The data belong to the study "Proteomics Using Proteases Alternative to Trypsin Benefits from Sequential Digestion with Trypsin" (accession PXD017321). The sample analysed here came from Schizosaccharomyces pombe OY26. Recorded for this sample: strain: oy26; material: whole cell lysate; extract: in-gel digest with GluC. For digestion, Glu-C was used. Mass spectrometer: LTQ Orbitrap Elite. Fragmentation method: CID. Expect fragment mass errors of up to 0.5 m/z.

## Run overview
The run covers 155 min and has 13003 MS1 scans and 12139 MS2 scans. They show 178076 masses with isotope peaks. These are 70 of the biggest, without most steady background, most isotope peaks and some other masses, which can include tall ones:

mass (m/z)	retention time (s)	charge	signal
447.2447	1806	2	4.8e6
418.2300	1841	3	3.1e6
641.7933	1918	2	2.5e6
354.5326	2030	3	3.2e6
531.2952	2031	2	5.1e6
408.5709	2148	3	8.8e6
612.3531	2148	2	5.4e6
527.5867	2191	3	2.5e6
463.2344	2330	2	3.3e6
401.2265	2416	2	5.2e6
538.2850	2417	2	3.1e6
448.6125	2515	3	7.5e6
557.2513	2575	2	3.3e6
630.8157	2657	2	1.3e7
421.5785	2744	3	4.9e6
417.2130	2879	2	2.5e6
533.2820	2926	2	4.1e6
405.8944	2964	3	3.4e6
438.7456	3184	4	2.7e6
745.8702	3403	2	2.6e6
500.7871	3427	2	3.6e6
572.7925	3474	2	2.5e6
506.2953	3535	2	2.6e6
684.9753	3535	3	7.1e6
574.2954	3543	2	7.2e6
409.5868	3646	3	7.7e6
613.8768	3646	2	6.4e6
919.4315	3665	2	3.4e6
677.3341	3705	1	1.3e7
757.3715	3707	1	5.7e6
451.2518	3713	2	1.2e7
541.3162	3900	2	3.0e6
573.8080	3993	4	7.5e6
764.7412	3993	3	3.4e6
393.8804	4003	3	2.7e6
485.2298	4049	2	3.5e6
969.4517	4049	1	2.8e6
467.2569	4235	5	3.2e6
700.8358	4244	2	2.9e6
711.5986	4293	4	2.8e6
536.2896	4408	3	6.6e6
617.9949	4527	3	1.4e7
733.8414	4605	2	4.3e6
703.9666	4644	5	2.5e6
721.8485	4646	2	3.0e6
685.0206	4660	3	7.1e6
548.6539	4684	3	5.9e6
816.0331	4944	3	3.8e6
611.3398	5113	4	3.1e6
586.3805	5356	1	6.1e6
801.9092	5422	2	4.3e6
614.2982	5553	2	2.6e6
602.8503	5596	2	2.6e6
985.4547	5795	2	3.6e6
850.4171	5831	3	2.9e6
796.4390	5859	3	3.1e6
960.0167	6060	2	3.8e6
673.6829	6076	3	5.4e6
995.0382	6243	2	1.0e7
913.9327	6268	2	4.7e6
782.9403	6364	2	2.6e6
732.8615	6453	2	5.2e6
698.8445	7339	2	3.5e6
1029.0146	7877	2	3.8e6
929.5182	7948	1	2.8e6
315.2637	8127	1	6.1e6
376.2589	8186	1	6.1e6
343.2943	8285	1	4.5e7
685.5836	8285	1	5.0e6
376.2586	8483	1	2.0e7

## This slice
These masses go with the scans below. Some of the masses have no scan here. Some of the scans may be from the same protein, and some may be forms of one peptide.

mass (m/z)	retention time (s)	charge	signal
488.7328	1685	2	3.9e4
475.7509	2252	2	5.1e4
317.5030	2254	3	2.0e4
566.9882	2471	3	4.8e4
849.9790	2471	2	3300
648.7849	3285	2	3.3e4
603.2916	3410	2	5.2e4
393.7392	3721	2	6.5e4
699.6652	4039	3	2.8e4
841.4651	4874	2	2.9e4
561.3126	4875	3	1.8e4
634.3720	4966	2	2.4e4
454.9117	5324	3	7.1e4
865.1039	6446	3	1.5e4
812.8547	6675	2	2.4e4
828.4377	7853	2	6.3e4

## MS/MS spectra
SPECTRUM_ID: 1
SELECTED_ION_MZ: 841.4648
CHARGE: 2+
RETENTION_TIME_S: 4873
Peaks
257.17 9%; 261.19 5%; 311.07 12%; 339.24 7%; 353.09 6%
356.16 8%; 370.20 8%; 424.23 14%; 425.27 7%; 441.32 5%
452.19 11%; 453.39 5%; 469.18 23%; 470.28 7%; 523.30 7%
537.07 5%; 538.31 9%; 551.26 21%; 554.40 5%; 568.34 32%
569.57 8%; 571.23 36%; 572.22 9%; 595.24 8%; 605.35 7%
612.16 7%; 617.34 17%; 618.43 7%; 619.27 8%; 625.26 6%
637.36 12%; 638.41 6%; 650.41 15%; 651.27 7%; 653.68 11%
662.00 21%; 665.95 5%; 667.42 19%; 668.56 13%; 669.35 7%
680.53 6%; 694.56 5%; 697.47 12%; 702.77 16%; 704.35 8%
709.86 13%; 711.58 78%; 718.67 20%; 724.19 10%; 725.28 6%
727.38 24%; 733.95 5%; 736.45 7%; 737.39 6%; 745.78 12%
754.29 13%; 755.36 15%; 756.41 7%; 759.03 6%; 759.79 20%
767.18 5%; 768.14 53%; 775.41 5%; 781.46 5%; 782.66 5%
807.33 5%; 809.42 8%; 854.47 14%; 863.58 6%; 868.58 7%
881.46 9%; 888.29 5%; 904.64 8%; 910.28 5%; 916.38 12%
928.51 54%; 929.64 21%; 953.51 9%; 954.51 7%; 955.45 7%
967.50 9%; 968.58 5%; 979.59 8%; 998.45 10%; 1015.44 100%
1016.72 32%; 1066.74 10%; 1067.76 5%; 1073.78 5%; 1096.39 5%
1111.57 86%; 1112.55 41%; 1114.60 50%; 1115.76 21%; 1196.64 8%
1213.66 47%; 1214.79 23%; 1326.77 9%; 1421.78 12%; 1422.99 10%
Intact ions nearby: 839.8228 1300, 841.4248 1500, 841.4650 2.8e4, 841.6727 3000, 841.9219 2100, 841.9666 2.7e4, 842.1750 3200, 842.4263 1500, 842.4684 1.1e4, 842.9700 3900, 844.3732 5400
Sequences that fit:
#1 VNAAIVVSSNRPNVLE: 99%
From: Probable phosphoserine phosphatase (SPBC3H7.07c, O74382)
Explained peaks:
1015.44,y9
1111.57,b11
711.58,b14++
928.51,y8
768.14,b15++
1114.60,y10
1213.66,y11
1112.55,b11 iso1
571.23,y5
568.34,b6
727.38,y6
1214.79,y11 iso1
469.18,b5
662.00,b13++
551.26,b6-NH3
929.64,y8 iso1
1115.76,y10 iso1
667.42,b7
650.41,b7-NH3
754.29,b8
1421.78,b14
452.19,b5-NH3
998.45,y9-NH3
572.22,y5 iso1
1326.77,y12
257.17,a3
1196.64,y11-NH3
356.16,b4
955.45,b10
651.27,b7-NH3 iso1
736.45,b8-H2O
339.24,b4-NH3
470.28,b5 iso1
441.32,a5
261.19,y2

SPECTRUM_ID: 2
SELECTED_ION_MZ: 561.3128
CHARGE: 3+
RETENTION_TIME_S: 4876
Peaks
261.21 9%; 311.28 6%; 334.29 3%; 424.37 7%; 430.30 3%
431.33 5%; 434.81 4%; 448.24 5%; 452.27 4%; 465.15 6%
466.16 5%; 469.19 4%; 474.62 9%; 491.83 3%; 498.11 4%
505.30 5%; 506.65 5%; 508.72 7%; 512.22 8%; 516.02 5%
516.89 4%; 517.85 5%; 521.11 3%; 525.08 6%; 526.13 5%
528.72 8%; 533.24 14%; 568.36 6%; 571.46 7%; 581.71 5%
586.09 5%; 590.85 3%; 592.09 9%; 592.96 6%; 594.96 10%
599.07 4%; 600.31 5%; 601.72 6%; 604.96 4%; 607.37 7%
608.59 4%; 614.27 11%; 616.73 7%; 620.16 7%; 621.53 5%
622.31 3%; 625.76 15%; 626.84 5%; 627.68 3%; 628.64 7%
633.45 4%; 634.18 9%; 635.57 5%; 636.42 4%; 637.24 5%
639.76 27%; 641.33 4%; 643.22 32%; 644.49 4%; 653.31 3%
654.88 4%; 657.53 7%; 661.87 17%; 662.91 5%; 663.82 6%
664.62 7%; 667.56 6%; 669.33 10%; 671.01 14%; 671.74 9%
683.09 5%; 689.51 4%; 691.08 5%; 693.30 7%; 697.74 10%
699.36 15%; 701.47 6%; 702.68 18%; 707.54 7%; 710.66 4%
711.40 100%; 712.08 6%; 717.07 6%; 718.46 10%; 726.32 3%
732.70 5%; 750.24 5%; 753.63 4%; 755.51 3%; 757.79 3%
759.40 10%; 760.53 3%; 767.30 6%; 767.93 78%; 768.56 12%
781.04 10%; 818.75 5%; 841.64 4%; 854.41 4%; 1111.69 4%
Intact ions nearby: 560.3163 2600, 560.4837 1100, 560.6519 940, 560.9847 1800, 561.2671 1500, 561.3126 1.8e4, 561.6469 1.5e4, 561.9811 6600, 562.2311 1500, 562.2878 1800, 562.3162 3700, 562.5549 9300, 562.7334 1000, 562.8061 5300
Same neutral mass as scan 1, in a different charge state and at about the same time. The peaks in common include that scan's b6, b7, b11, b13++, b14++, b15++ and y2.
Sequences that fit:
#1 VNAAIVVSSNRPNVLE: 99%
From: Probable phosphoserine phosphatase (SPBC3H7.07c, O74382)
Explained peaks:
711.40,b14++
767.93,b15++
702.68,b14-H2O++
661.87,b13++
699.36,y13++
759.40,b15-NH3++ or b15-H2O++
261.21,y2
667.56,b7
568.36,b6
1111.69,b11

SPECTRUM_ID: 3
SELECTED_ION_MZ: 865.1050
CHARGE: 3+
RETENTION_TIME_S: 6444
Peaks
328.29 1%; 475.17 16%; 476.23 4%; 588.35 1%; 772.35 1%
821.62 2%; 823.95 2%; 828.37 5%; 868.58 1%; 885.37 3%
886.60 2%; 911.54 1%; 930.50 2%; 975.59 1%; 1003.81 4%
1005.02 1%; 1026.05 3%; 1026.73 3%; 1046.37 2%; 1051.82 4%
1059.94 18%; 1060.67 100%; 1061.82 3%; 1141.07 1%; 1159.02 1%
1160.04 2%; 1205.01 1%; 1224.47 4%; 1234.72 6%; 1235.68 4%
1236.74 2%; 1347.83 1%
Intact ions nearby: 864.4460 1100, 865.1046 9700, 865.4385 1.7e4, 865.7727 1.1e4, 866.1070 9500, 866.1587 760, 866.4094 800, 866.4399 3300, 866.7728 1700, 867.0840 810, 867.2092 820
Sequences that fit:
#1 ANEDITQIPKVYGLC(cam)RFIPTEE: 90%
From: Superoxide dismutase 1 copper chaperone (ccs1, Q10357)
Explained peaks:
1059.94,b18++
475.17,y4
1003.81,b17++
476.23,y4 iso1
1026.05,y17++
885.37,b8

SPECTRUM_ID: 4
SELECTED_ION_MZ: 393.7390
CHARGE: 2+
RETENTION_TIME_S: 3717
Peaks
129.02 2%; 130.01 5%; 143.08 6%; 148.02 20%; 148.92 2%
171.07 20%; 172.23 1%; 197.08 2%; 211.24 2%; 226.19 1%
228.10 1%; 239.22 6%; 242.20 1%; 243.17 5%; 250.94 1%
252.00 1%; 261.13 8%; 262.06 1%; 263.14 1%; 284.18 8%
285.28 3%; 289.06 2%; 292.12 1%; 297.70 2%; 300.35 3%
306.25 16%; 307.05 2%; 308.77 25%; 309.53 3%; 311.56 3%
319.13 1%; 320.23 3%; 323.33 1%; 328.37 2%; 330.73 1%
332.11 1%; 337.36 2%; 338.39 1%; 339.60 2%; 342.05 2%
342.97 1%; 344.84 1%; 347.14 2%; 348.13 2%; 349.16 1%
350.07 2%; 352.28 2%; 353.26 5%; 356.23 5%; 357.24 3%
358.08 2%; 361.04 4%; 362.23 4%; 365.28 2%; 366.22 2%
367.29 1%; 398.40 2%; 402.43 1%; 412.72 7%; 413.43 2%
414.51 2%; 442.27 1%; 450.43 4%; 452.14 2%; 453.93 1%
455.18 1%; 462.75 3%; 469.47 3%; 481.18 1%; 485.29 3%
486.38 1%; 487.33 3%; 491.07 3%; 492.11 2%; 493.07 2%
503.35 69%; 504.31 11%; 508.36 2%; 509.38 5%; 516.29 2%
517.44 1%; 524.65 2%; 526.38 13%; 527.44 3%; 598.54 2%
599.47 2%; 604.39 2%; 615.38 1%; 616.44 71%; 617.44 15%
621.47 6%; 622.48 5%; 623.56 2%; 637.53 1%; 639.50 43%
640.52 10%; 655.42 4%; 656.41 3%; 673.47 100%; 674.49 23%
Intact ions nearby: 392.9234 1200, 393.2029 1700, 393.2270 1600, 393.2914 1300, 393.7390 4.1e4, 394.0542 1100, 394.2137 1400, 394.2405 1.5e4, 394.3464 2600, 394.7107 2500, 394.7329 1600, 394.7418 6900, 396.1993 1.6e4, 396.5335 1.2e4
Sequences that fit:
#1 LGLNKLE: 85%
#2 GLLKNLE: 5%
More than one peptide fits the precursor and some of the fragments.
From: Probable phosphoserine phosphatase (SPBC3H7.07c, O74382)
Explained peaks (top candidate):
673.47,y6
616.44,y5
503.35,y4
639.50,b6
308.77,y5++
674.49,y6 iso1
171.07,b2
148.02,y1
617.44,y5 iso1
526.38,b5
504.31,y4 iso1
640.52,b6 iso1
284.18,b3
261.13,y2
143.08,a2
621.47,b6-H2O
509.38,b5-NH3
655.42,y6-H2O
485.29,y4-H2O
527.44,b5 iso1
486.38,y4-H2O iso1

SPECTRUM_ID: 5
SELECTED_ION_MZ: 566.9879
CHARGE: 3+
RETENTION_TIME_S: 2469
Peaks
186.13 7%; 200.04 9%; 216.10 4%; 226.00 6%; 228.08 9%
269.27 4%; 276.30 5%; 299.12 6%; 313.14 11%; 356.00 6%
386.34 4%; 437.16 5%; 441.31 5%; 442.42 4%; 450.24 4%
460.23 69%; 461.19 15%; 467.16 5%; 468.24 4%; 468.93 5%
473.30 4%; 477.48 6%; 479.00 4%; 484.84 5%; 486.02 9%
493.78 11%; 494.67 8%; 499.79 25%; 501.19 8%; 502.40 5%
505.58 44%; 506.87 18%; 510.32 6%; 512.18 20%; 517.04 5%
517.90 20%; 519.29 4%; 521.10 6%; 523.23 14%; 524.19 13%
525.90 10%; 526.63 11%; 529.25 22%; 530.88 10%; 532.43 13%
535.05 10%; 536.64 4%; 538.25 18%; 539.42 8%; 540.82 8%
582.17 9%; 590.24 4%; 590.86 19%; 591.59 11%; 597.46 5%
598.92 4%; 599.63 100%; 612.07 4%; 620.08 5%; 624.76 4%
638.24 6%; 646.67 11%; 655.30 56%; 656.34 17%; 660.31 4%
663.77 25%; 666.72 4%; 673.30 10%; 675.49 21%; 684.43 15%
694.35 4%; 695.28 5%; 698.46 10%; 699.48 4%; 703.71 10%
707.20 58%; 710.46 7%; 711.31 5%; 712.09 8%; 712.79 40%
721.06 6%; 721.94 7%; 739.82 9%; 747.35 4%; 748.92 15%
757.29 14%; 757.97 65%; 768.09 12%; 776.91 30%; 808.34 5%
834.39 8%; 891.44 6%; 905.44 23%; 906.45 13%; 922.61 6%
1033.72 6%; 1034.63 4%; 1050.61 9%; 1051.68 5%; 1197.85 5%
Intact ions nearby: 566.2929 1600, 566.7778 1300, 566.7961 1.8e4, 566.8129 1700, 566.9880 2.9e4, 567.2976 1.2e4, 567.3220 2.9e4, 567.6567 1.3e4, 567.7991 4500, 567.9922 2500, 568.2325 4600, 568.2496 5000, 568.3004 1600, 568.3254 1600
Sequences that fit:
#1 NATSKPILIRGASNKE: 99%
From: Superoxide dismutase 1 copper chaperone (ccs1, Q10357)
Explained peaks:
599.63,y11++
460.23,y4-NH3
707.20,y13++
655.30,b13++
505.58,y14+++
712.79,b14++
776.91,b15++
663.77,y12++
529.25,y15+++
684.43,a7
461.19,y4-NH3 iso1
757.29,y14++
186.13,b2
276.30,y2
1197.85,y11
612.07,b12++
694.35,b7-H2O

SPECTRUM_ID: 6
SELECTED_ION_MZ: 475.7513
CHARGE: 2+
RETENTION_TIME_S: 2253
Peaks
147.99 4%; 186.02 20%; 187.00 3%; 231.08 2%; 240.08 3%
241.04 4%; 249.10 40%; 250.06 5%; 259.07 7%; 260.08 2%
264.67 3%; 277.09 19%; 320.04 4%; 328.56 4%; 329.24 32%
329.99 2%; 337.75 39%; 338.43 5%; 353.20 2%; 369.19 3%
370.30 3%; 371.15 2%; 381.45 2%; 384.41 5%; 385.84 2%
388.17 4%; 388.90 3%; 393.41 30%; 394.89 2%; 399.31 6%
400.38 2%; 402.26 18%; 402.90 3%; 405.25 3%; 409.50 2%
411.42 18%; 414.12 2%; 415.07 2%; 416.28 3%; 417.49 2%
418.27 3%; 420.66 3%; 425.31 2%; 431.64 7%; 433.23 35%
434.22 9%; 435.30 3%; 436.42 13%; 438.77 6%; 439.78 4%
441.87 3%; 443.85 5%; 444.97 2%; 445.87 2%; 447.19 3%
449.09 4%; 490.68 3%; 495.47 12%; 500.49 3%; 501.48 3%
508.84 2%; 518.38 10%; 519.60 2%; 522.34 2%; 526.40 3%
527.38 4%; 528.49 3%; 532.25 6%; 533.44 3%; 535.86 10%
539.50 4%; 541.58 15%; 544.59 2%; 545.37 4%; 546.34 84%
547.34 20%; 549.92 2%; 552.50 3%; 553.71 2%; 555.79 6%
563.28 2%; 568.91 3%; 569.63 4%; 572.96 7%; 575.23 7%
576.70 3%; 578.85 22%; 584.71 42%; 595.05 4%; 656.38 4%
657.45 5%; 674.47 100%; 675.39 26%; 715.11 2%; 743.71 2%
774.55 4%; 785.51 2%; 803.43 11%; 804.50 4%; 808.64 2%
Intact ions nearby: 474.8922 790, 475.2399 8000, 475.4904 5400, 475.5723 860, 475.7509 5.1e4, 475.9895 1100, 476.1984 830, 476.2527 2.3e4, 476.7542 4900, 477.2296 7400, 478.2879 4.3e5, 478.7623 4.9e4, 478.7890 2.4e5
Sequences that fit:
#1 FEKIREE: 98%
From: Vacuolar protein sorting-associated protein 1 (vps1, Q9URZ5)
Explained peaks:
674.47,y5 or b5
546.34,y4
249.10,a2
337.75,y5++ or b5++
433.23,y3
393.41,y6-H2O++ or b6-H2O++
547.34,y4 iso1
277.09,y2 or b2
402.26,y6++ or b6++
803.43,y6 or b6
518.38,b4
434.22,y3 iso1
147.99,y1
388.17,b3-NH3
405.25,b3

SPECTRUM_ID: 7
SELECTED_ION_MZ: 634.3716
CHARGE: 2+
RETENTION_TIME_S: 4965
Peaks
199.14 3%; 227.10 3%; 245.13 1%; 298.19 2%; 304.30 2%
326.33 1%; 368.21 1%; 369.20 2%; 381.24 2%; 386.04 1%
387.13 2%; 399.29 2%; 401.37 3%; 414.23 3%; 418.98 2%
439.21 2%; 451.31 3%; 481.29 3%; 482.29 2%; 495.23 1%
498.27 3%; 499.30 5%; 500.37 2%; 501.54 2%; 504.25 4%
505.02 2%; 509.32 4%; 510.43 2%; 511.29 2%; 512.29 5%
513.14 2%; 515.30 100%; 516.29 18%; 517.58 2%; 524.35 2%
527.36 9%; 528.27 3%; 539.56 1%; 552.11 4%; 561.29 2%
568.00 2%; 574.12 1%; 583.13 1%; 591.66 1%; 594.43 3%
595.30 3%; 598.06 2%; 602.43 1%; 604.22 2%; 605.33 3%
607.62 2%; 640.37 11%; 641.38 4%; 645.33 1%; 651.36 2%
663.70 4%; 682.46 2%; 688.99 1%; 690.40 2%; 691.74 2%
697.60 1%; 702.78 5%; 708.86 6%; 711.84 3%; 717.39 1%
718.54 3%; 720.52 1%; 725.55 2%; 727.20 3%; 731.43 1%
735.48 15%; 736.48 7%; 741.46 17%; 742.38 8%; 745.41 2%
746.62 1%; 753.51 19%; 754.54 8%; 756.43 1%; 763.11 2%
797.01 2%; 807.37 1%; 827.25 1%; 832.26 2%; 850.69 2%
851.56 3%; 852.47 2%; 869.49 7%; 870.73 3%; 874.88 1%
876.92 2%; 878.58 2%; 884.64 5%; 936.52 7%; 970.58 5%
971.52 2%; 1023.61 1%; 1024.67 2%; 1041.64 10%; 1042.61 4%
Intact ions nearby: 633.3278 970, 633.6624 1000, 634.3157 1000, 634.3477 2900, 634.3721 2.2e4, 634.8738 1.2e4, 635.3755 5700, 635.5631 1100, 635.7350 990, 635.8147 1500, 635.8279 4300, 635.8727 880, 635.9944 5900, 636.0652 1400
Sequences that fit:
#1 LIATQLLPNRE: 99%
From: Superoxide dismutase 1 copper chaperone (ccs1, Q10357)
Explained peaks:
515.30,y4
753.51,b7
516.29,y4 iso1
741.46,y6
735.48,b7-H2O
640.37,b6
1041.64,y9
527.36,b5
742.38,y6 iso1
754.54,b7 iso1
869.49,y7
970.58,y8
641.38,b6 iso1
509.32,b5-H2O
1042.61,y9 iso1
227.10,b2
851.56,y7-H2O
498.27,y4-NH3
528.27,b5 iso1
199.14,a2
725.55,a7
971.52,y8 iso1

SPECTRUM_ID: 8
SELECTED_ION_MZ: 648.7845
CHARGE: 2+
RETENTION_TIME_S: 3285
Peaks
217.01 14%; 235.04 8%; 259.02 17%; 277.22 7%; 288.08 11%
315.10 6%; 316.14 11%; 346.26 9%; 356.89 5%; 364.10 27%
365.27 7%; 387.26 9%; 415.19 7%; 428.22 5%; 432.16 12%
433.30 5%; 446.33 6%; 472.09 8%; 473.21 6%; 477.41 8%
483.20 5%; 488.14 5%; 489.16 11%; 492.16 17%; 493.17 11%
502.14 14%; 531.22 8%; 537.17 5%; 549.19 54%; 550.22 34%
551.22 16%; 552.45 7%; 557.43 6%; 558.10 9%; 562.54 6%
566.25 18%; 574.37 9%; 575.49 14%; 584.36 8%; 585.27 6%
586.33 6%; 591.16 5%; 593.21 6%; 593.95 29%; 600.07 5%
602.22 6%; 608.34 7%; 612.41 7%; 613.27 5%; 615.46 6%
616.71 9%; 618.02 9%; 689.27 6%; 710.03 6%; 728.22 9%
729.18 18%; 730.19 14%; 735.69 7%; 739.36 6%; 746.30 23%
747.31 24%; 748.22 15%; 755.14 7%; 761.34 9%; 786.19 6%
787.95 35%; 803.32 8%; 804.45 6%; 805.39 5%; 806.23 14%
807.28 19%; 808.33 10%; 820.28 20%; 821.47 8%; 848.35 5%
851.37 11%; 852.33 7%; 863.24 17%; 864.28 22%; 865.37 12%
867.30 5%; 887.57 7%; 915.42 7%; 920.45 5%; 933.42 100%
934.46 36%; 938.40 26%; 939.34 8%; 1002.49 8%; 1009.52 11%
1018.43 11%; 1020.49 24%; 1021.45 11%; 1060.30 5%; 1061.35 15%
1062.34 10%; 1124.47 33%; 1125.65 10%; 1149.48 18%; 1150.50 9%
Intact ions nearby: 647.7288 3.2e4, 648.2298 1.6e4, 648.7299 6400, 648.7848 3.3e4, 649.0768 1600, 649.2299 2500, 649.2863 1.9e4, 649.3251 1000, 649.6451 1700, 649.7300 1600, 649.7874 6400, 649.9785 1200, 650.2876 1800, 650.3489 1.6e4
Sequences that fit:
#1 TADASKDMISEE: 99%
From: PWWP domain-containing protein2 (pdp2, O94312)
Explained peaks:
933.42,b9
934.46,b9 iso1
1124.47,y10
364.10,y3
938.40,y8
1020.49,b10
820.28,b8
1149.48,b11
851.37,y7
1021.45,b10 iso1
1009.52,y9
288.08,b3
1125.65,y10 iso1
574.37,b6
1150.50,b11 iso1
821.47,b8 iso1
939.34,y8 iso1
1002.49,b10-H2O
803.32,b8-NH3
915.42,b9-H2O
608.34,y5
277.22,y2
365.27,y3 iso1
852.33,y7 iso1
689.27,b7
920.45,y8-H2O
428.22,b5-H2O

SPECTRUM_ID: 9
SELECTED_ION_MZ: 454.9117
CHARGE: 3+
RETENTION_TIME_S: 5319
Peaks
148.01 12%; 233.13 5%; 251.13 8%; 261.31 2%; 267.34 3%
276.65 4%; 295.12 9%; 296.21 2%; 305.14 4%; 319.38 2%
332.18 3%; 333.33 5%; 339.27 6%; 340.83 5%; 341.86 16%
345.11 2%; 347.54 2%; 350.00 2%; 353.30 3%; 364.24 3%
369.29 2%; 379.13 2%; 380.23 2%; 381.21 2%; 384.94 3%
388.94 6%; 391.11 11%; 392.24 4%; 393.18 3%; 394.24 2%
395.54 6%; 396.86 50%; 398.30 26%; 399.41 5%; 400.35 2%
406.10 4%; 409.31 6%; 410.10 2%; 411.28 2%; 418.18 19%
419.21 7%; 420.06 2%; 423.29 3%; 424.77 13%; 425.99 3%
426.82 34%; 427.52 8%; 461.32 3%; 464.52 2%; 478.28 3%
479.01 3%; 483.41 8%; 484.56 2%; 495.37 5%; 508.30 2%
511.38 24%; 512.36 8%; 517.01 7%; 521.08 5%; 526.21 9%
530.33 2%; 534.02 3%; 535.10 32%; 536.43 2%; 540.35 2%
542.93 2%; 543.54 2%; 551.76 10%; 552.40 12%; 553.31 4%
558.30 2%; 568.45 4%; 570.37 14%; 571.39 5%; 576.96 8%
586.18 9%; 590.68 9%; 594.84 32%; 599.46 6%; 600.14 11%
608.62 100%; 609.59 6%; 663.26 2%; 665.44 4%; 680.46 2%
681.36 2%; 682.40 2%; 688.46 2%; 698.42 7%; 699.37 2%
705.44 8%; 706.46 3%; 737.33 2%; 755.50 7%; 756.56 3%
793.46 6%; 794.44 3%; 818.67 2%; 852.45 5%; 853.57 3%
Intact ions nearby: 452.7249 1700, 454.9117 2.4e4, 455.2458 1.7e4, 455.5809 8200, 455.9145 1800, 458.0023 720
Sequences that fit:
#1 FLHLPGQKFFE: 99%
From: Vacuolar protein sorting-associated protein 1 (vps1, Q9URZ5)
Explained peaks:
608.62,y10++ or b10++
426.82,y7++
535.10,b9++
398.30,b3
511.38,b4
570.37,y4
148.01,y1
551.76,y9++
295.12,y2
512.36,b4 iso1
483.41,y8++ or a4
698.42,y5
755.50,y6
793.46,b7
571.39,y4 iso1
852.45,y7
399.41,b3 iso1
665.44,b6
461.32,b8++
756.56,y6 iso1
794.44,b7 iso1
853.57,y7 iso1
261.31,b2
380.23,b3-H2O
699.37,y5 iso1

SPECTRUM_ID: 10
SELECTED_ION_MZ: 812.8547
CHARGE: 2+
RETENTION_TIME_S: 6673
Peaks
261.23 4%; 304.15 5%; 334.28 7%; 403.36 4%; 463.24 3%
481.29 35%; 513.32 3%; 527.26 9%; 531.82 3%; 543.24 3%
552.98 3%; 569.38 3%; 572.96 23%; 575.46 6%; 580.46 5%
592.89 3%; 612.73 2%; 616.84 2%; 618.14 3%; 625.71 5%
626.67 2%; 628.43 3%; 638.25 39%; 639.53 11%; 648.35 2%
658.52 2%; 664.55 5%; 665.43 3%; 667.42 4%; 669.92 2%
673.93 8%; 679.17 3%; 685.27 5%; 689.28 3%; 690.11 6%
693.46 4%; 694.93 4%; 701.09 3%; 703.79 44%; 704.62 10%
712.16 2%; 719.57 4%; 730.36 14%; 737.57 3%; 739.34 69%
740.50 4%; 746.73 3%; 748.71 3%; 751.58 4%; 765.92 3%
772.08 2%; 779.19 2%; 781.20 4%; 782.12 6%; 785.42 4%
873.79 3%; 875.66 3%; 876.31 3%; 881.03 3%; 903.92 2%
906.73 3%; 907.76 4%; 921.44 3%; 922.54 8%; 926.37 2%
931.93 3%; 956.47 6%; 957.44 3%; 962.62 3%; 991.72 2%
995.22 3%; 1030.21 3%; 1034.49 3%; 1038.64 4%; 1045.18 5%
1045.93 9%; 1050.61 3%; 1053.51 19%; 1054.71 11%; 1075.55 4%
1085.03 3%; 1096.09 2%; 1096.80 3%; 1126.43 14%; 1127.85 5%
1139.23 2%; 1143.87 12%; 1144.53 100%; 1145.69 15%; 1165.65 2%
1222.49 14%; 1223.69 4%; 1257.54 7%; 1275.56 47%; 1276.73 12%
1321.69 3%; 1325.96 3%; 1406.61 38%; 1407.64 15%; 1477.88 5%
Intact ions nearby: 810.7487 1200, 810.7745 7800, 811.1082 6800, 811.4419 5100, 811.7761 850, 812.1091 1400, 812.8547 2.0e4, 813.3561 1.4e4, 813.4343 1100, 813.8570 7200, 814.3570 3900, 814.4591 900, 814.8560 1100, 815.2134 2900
Sequences that fit:
#1 TMAVGDGANDLVMMAE: 99%
From: Probable phosphoserine phosphatase (SPBC3H7.07c, O74382)
Explained peaks:
1144.53,b12
1275.56,b13
1406.61,b14
481.29,y4
1145.69,b12 iso1
1407.64,b14 iso1
1126.43,b12-H2O
1222.49,y12
1276.73,b13 iso1
922.54,y8
1257.54,b13-H2O
575.46,b6
685.27,b8-H2O
1477.88,b15
304.15,b3
580.46,y5
403.36,b4
693.46,y6
463.24,y4-H2O
1050.61,y10
1321.69,y13
1165.65,y11

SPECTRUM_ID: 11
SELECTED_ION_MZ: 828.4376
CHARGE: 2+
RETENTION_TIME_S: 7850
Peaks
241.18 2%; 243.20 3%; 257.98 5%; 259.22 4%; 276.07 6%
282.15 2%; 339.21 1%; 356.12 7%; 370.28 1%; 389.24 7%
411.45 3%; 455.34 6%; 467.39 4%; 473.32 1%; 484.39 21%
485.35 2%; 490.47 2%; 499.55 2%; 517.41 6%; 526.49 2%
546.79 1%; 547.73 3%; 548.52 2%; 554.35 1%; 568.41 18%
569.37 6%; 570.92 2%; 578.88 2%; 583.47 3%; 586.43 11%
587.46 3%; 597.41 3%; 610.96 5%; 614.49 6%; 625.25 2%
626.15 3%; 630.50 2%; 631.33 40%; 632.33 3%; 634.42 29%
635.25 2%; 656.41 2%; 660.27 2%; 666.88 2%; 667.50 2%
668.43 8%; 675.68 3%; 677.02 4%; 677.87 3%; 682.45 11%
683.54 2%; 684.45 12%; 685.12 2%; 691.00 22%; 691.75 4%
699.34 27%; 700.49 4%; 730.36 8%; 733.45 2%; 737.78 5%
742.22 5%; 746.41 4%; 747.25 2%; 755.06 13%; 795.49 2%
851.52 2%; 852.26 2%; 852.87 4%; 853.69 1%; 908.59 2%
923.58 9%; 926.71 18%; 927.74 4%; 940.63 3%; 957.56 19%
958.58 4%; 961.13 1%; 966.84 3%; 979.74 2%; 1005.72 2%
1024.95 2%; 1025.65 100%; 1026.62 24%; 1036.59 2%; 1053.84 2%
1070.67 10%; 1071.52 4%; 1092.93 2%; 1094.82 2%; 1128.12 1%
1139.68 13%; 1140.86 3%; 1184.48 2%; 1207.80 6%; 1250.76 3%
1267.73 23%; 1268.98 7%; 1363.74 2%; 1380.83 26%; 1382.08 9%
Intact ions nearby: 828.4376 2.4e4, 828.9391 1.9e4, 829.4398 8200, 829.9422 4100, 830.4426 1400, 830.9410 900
Sequences that fit:
#1 (ac)-MDPSLIKVVNQLQE: 99%
From: Vacuolar protein sorting-associated protein 1 (vps1, Q9URZ5)
Explained peaks:
1025.65,b9
631.33,y5
634.42,b11++
699.34,b6
1380.83,b12
1026.62,b9 iso1
1267.73,b11
691.00,b12++
957.56,y8
926.71,b8
568.41,b5-H2O
755.06,b13++
1139.68,b10
684.45,y12++
586.43,b5
1070.67,y9
730.36,y6
389.24,y3
569.37,b5-H2O iso1
276.07,y2
517.41,y4
700.49,b6 iso1
958.58,y8 iso1
927.74,b8 iso1
1071.52,y9 iso1
632.33,y5 iso1
940.63,y8-NH3
1140.86,b10 iso1
1250.76,b11-NH3
587.46,b5 iso1
908.59,b8-H2O

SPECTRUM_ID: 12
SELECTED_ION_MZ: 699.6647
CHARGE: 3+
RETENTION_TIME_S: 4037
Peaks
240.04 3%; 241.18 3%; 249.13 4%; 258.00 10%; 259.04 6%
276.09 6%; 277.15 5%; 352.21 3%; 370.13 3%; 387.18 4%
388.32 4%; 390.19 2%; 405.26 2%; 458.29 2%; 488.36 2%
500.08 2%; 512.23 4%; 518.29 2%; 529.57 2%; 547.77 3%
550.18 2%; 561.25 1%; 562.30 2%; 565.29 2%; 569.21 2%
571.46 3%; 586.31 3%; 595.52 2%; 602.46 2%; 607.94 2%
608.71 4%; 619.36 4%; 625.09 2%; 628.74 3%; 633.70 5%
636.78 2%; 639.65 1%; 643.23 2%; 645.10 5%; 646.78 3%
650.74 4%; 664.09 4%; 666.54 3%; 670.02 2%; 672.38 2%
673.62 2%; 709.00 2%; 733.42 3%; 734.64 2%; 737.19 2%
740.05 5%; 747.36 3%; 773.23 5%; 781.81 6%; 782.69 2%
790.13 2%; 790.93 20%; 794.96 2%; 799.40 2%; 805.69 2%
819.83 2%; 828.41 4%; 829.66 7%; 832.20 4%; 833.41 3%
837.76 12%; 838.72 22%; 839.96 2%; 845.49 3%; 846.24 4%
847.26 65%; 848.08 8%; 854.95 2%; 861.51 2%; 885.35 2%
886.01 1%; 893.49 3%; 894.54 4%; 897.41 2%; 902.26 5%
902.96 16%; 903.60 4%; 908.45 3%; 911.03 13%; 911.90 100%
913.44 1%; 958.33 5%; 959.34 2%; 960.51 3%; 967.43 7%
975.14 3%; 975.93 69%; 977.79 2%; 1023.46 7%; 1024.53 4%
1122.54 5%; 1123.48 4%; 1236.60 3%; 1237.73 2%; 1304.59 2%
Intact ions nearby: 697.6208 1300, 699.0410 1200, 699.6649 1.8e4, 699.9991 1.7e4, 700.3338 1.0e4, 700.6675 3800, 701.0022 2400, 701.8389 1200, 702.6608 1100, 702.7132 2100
Sequences that fit:
#1 YLIKDC(cam)DDVNKNTLEQE: 99%
From: Superoxide dismutase 1 copper chaperone (ccs1, Q10357)
Explained peaks:
911.90,b15++
975.93,b16++
847.26,b14++
838.72,b14-NH3++
911.03,y15++
837.76,b14-H2O++
258.00,y2-H2O
1023.46,b8
276.09,y2
1122.54,b9
740.05,b12++
1123.48,b9 iso1
619.36,y5
512.23,b8++
1024.53,b8 iso1
387.18,y3-H2O
733.42,y6
1236.60,b10
908.45,b7
861.51,y7
405.26,y3
1304.59,y11
1237.73,b10 iso1

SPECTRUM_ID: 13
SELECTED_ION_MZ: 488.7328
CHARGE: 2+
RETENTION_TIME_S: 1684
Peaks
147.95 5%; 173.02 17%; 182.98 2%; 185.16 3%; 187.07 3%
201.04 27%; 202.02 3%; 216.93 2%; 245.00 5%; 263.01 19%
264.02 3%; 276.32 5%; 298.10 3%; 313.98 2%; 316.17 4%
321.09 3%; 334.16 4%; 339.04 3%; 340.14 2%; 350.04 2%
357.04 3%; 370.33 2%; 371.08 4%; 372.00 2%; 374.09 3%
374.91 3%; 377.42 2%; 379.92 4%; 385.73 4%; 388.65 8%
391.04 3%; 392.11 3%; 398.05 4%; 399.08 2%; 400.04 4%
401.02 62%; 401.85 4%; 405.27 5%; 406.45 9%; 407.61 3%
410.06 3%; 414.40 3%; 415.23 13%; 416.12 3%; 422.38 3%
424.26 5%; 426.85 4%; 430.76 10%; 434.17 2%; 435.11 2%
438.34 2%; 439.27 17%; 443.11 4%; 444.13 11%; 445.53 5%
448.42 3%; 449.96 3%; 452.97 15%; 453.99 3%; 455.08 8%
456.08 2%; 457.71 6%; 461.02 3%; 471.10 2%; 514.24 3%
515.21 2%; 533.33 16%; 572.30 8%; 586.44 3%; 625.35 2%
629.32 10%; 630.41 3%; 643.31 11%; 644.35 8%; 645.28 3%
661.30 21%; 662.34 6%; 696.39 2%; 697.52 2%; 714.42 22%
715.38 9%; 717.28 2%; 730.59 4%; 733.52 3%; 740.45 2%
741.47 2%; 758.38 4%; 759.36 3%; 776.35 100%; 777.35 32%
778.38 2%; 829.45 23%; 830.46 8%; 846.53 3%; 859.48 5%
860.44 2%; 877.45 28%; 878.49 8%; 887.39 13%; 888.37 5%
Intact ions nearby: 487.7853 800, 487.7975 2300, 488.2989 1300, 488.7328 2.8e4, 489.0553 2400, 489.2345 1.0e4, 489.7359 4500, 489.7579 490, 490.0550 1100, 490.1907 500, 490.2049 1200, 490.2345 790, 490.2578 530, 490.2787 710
Sequences that fit:
#1 VTDQKAADE: 90%
Explained peaks:
776.35,y7
777.35,y7 iso1
877.45,y8
201.04,b2
829.45,b8
714.42,b7
661.30,y6
263.01,y2
173.02,a2
439.27,y8++
533.33,y5
415.23,b8++
444.13,b4
643.31,b6
715.38,b7 iso1
830.46,b8 iso1
572.30,b5
878.49,y8 iso1
662.34,y6 iso1
334.16,y3
298.10,b3-H2O
696.39,b7-H2O
625.35,b6-H2O

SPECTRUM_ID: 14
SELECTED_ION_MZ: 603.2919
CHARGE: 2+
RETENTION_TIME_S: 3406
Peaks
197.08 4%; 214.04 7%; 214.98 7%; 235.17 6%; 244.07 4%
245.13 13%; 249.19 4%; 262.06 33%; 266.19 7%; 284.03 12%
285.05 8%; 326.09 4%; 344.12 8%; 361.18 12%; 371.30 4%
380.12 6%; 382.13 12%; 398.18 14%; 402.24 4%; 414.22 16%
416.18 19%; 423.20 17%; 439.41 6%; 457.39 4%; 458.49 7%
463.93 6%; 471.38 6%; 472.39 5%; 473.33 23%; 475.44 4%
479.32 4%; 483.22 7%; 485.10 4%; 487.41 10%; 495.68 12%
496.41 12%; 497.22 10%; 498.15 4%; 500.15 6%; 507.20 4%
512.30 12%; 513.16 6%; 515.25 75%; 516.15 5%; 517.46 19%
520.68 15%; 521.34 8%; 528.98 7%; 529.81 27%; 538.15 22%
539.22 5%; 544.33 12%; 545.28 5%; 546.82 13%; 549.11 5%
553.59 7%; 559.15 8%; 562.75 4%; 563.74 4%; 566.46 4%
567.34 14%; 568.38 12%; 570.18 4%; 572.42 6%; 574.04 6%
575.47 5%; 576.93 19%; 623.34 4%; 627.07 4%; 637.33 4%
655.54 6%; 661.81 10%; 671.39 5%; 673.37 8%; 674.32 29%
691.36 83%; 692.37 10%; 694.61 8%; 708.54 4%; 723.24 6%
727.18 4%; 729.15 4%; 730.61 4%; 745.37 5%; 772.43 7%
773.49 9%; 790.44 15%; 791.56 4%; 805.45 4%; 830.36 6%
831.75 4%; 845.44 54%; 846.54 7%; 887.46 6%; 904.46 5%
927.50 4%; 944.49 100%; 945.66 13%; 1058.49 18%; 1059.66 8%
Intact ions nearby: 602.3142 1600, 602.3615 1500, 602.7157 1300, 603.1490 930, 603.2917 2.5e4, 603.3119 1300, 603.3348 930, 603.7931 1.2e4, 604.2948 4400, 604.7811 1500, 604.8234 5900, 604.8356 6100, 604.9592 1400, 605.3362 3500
Sequences that fit: none found

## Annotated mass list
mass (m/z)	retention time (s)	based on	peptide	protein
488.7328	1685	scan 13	VTDQKAADE	-
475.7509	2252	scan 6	FEKIREE	vps1
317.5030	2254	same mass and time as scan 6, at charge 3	FEKIREE	vps1
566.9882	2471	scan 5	NATSKPILIRGASNKE	ccs1
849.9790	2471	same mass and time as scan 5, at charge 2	NATSKPILIRGASNKE	ccs1
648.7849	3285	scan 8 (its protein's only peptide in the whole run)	TADASKDMISEE	pdp2 (rests on one peptide)
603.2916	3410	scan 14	unknown	-
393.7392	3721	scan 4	LGLNKLE	SPBC3H7.07c
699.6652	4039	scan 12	YLIKDC(cam)DDVNKNTLEQE	ccs1
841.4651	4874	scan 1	VNAAIVVSSNRPNVLE	SPBC3H7.07c
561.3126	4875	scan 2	VNAAIVVSSNRPNVLE	SPBC3H7.07c
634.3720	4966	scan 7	LIATQLLPNRE	ccs1
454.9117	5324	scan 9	FLHLPGQKFFE	vps1
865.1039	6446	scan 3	ANEDITQIPKVYGLC(cam)RFIPTEE	ccs1
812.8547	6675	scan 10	TMAVGDGANDLVMMAE	SPBC3H7.07c
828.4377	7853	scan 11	(ac)-MDPSLIKVVNQLQE	vps1

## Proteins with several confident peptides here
- Scans 1, 2, 4 and 10: 3 peptides of Probable phosphoserine phosphatase (SPBC3H7.07c, O74382). These scans cover residues 2-17 and 228-250 of its 298 residues.
- Scans 3, 5, 7 and 12: 4 peptides of Superoxide dismutase 1 copper chaperone (ccs1, Q10357). These scans cover residues 6-22, 57-72, 81-102 and 108-118 of its 297 residues.
- Scans 6, 9 and 11: 3 peptides of Vacuolar protein sorting-associated protein 1 (vps1, Q9URZ5). These scans cover residues 1-14 and 100-117 of its 678 residues.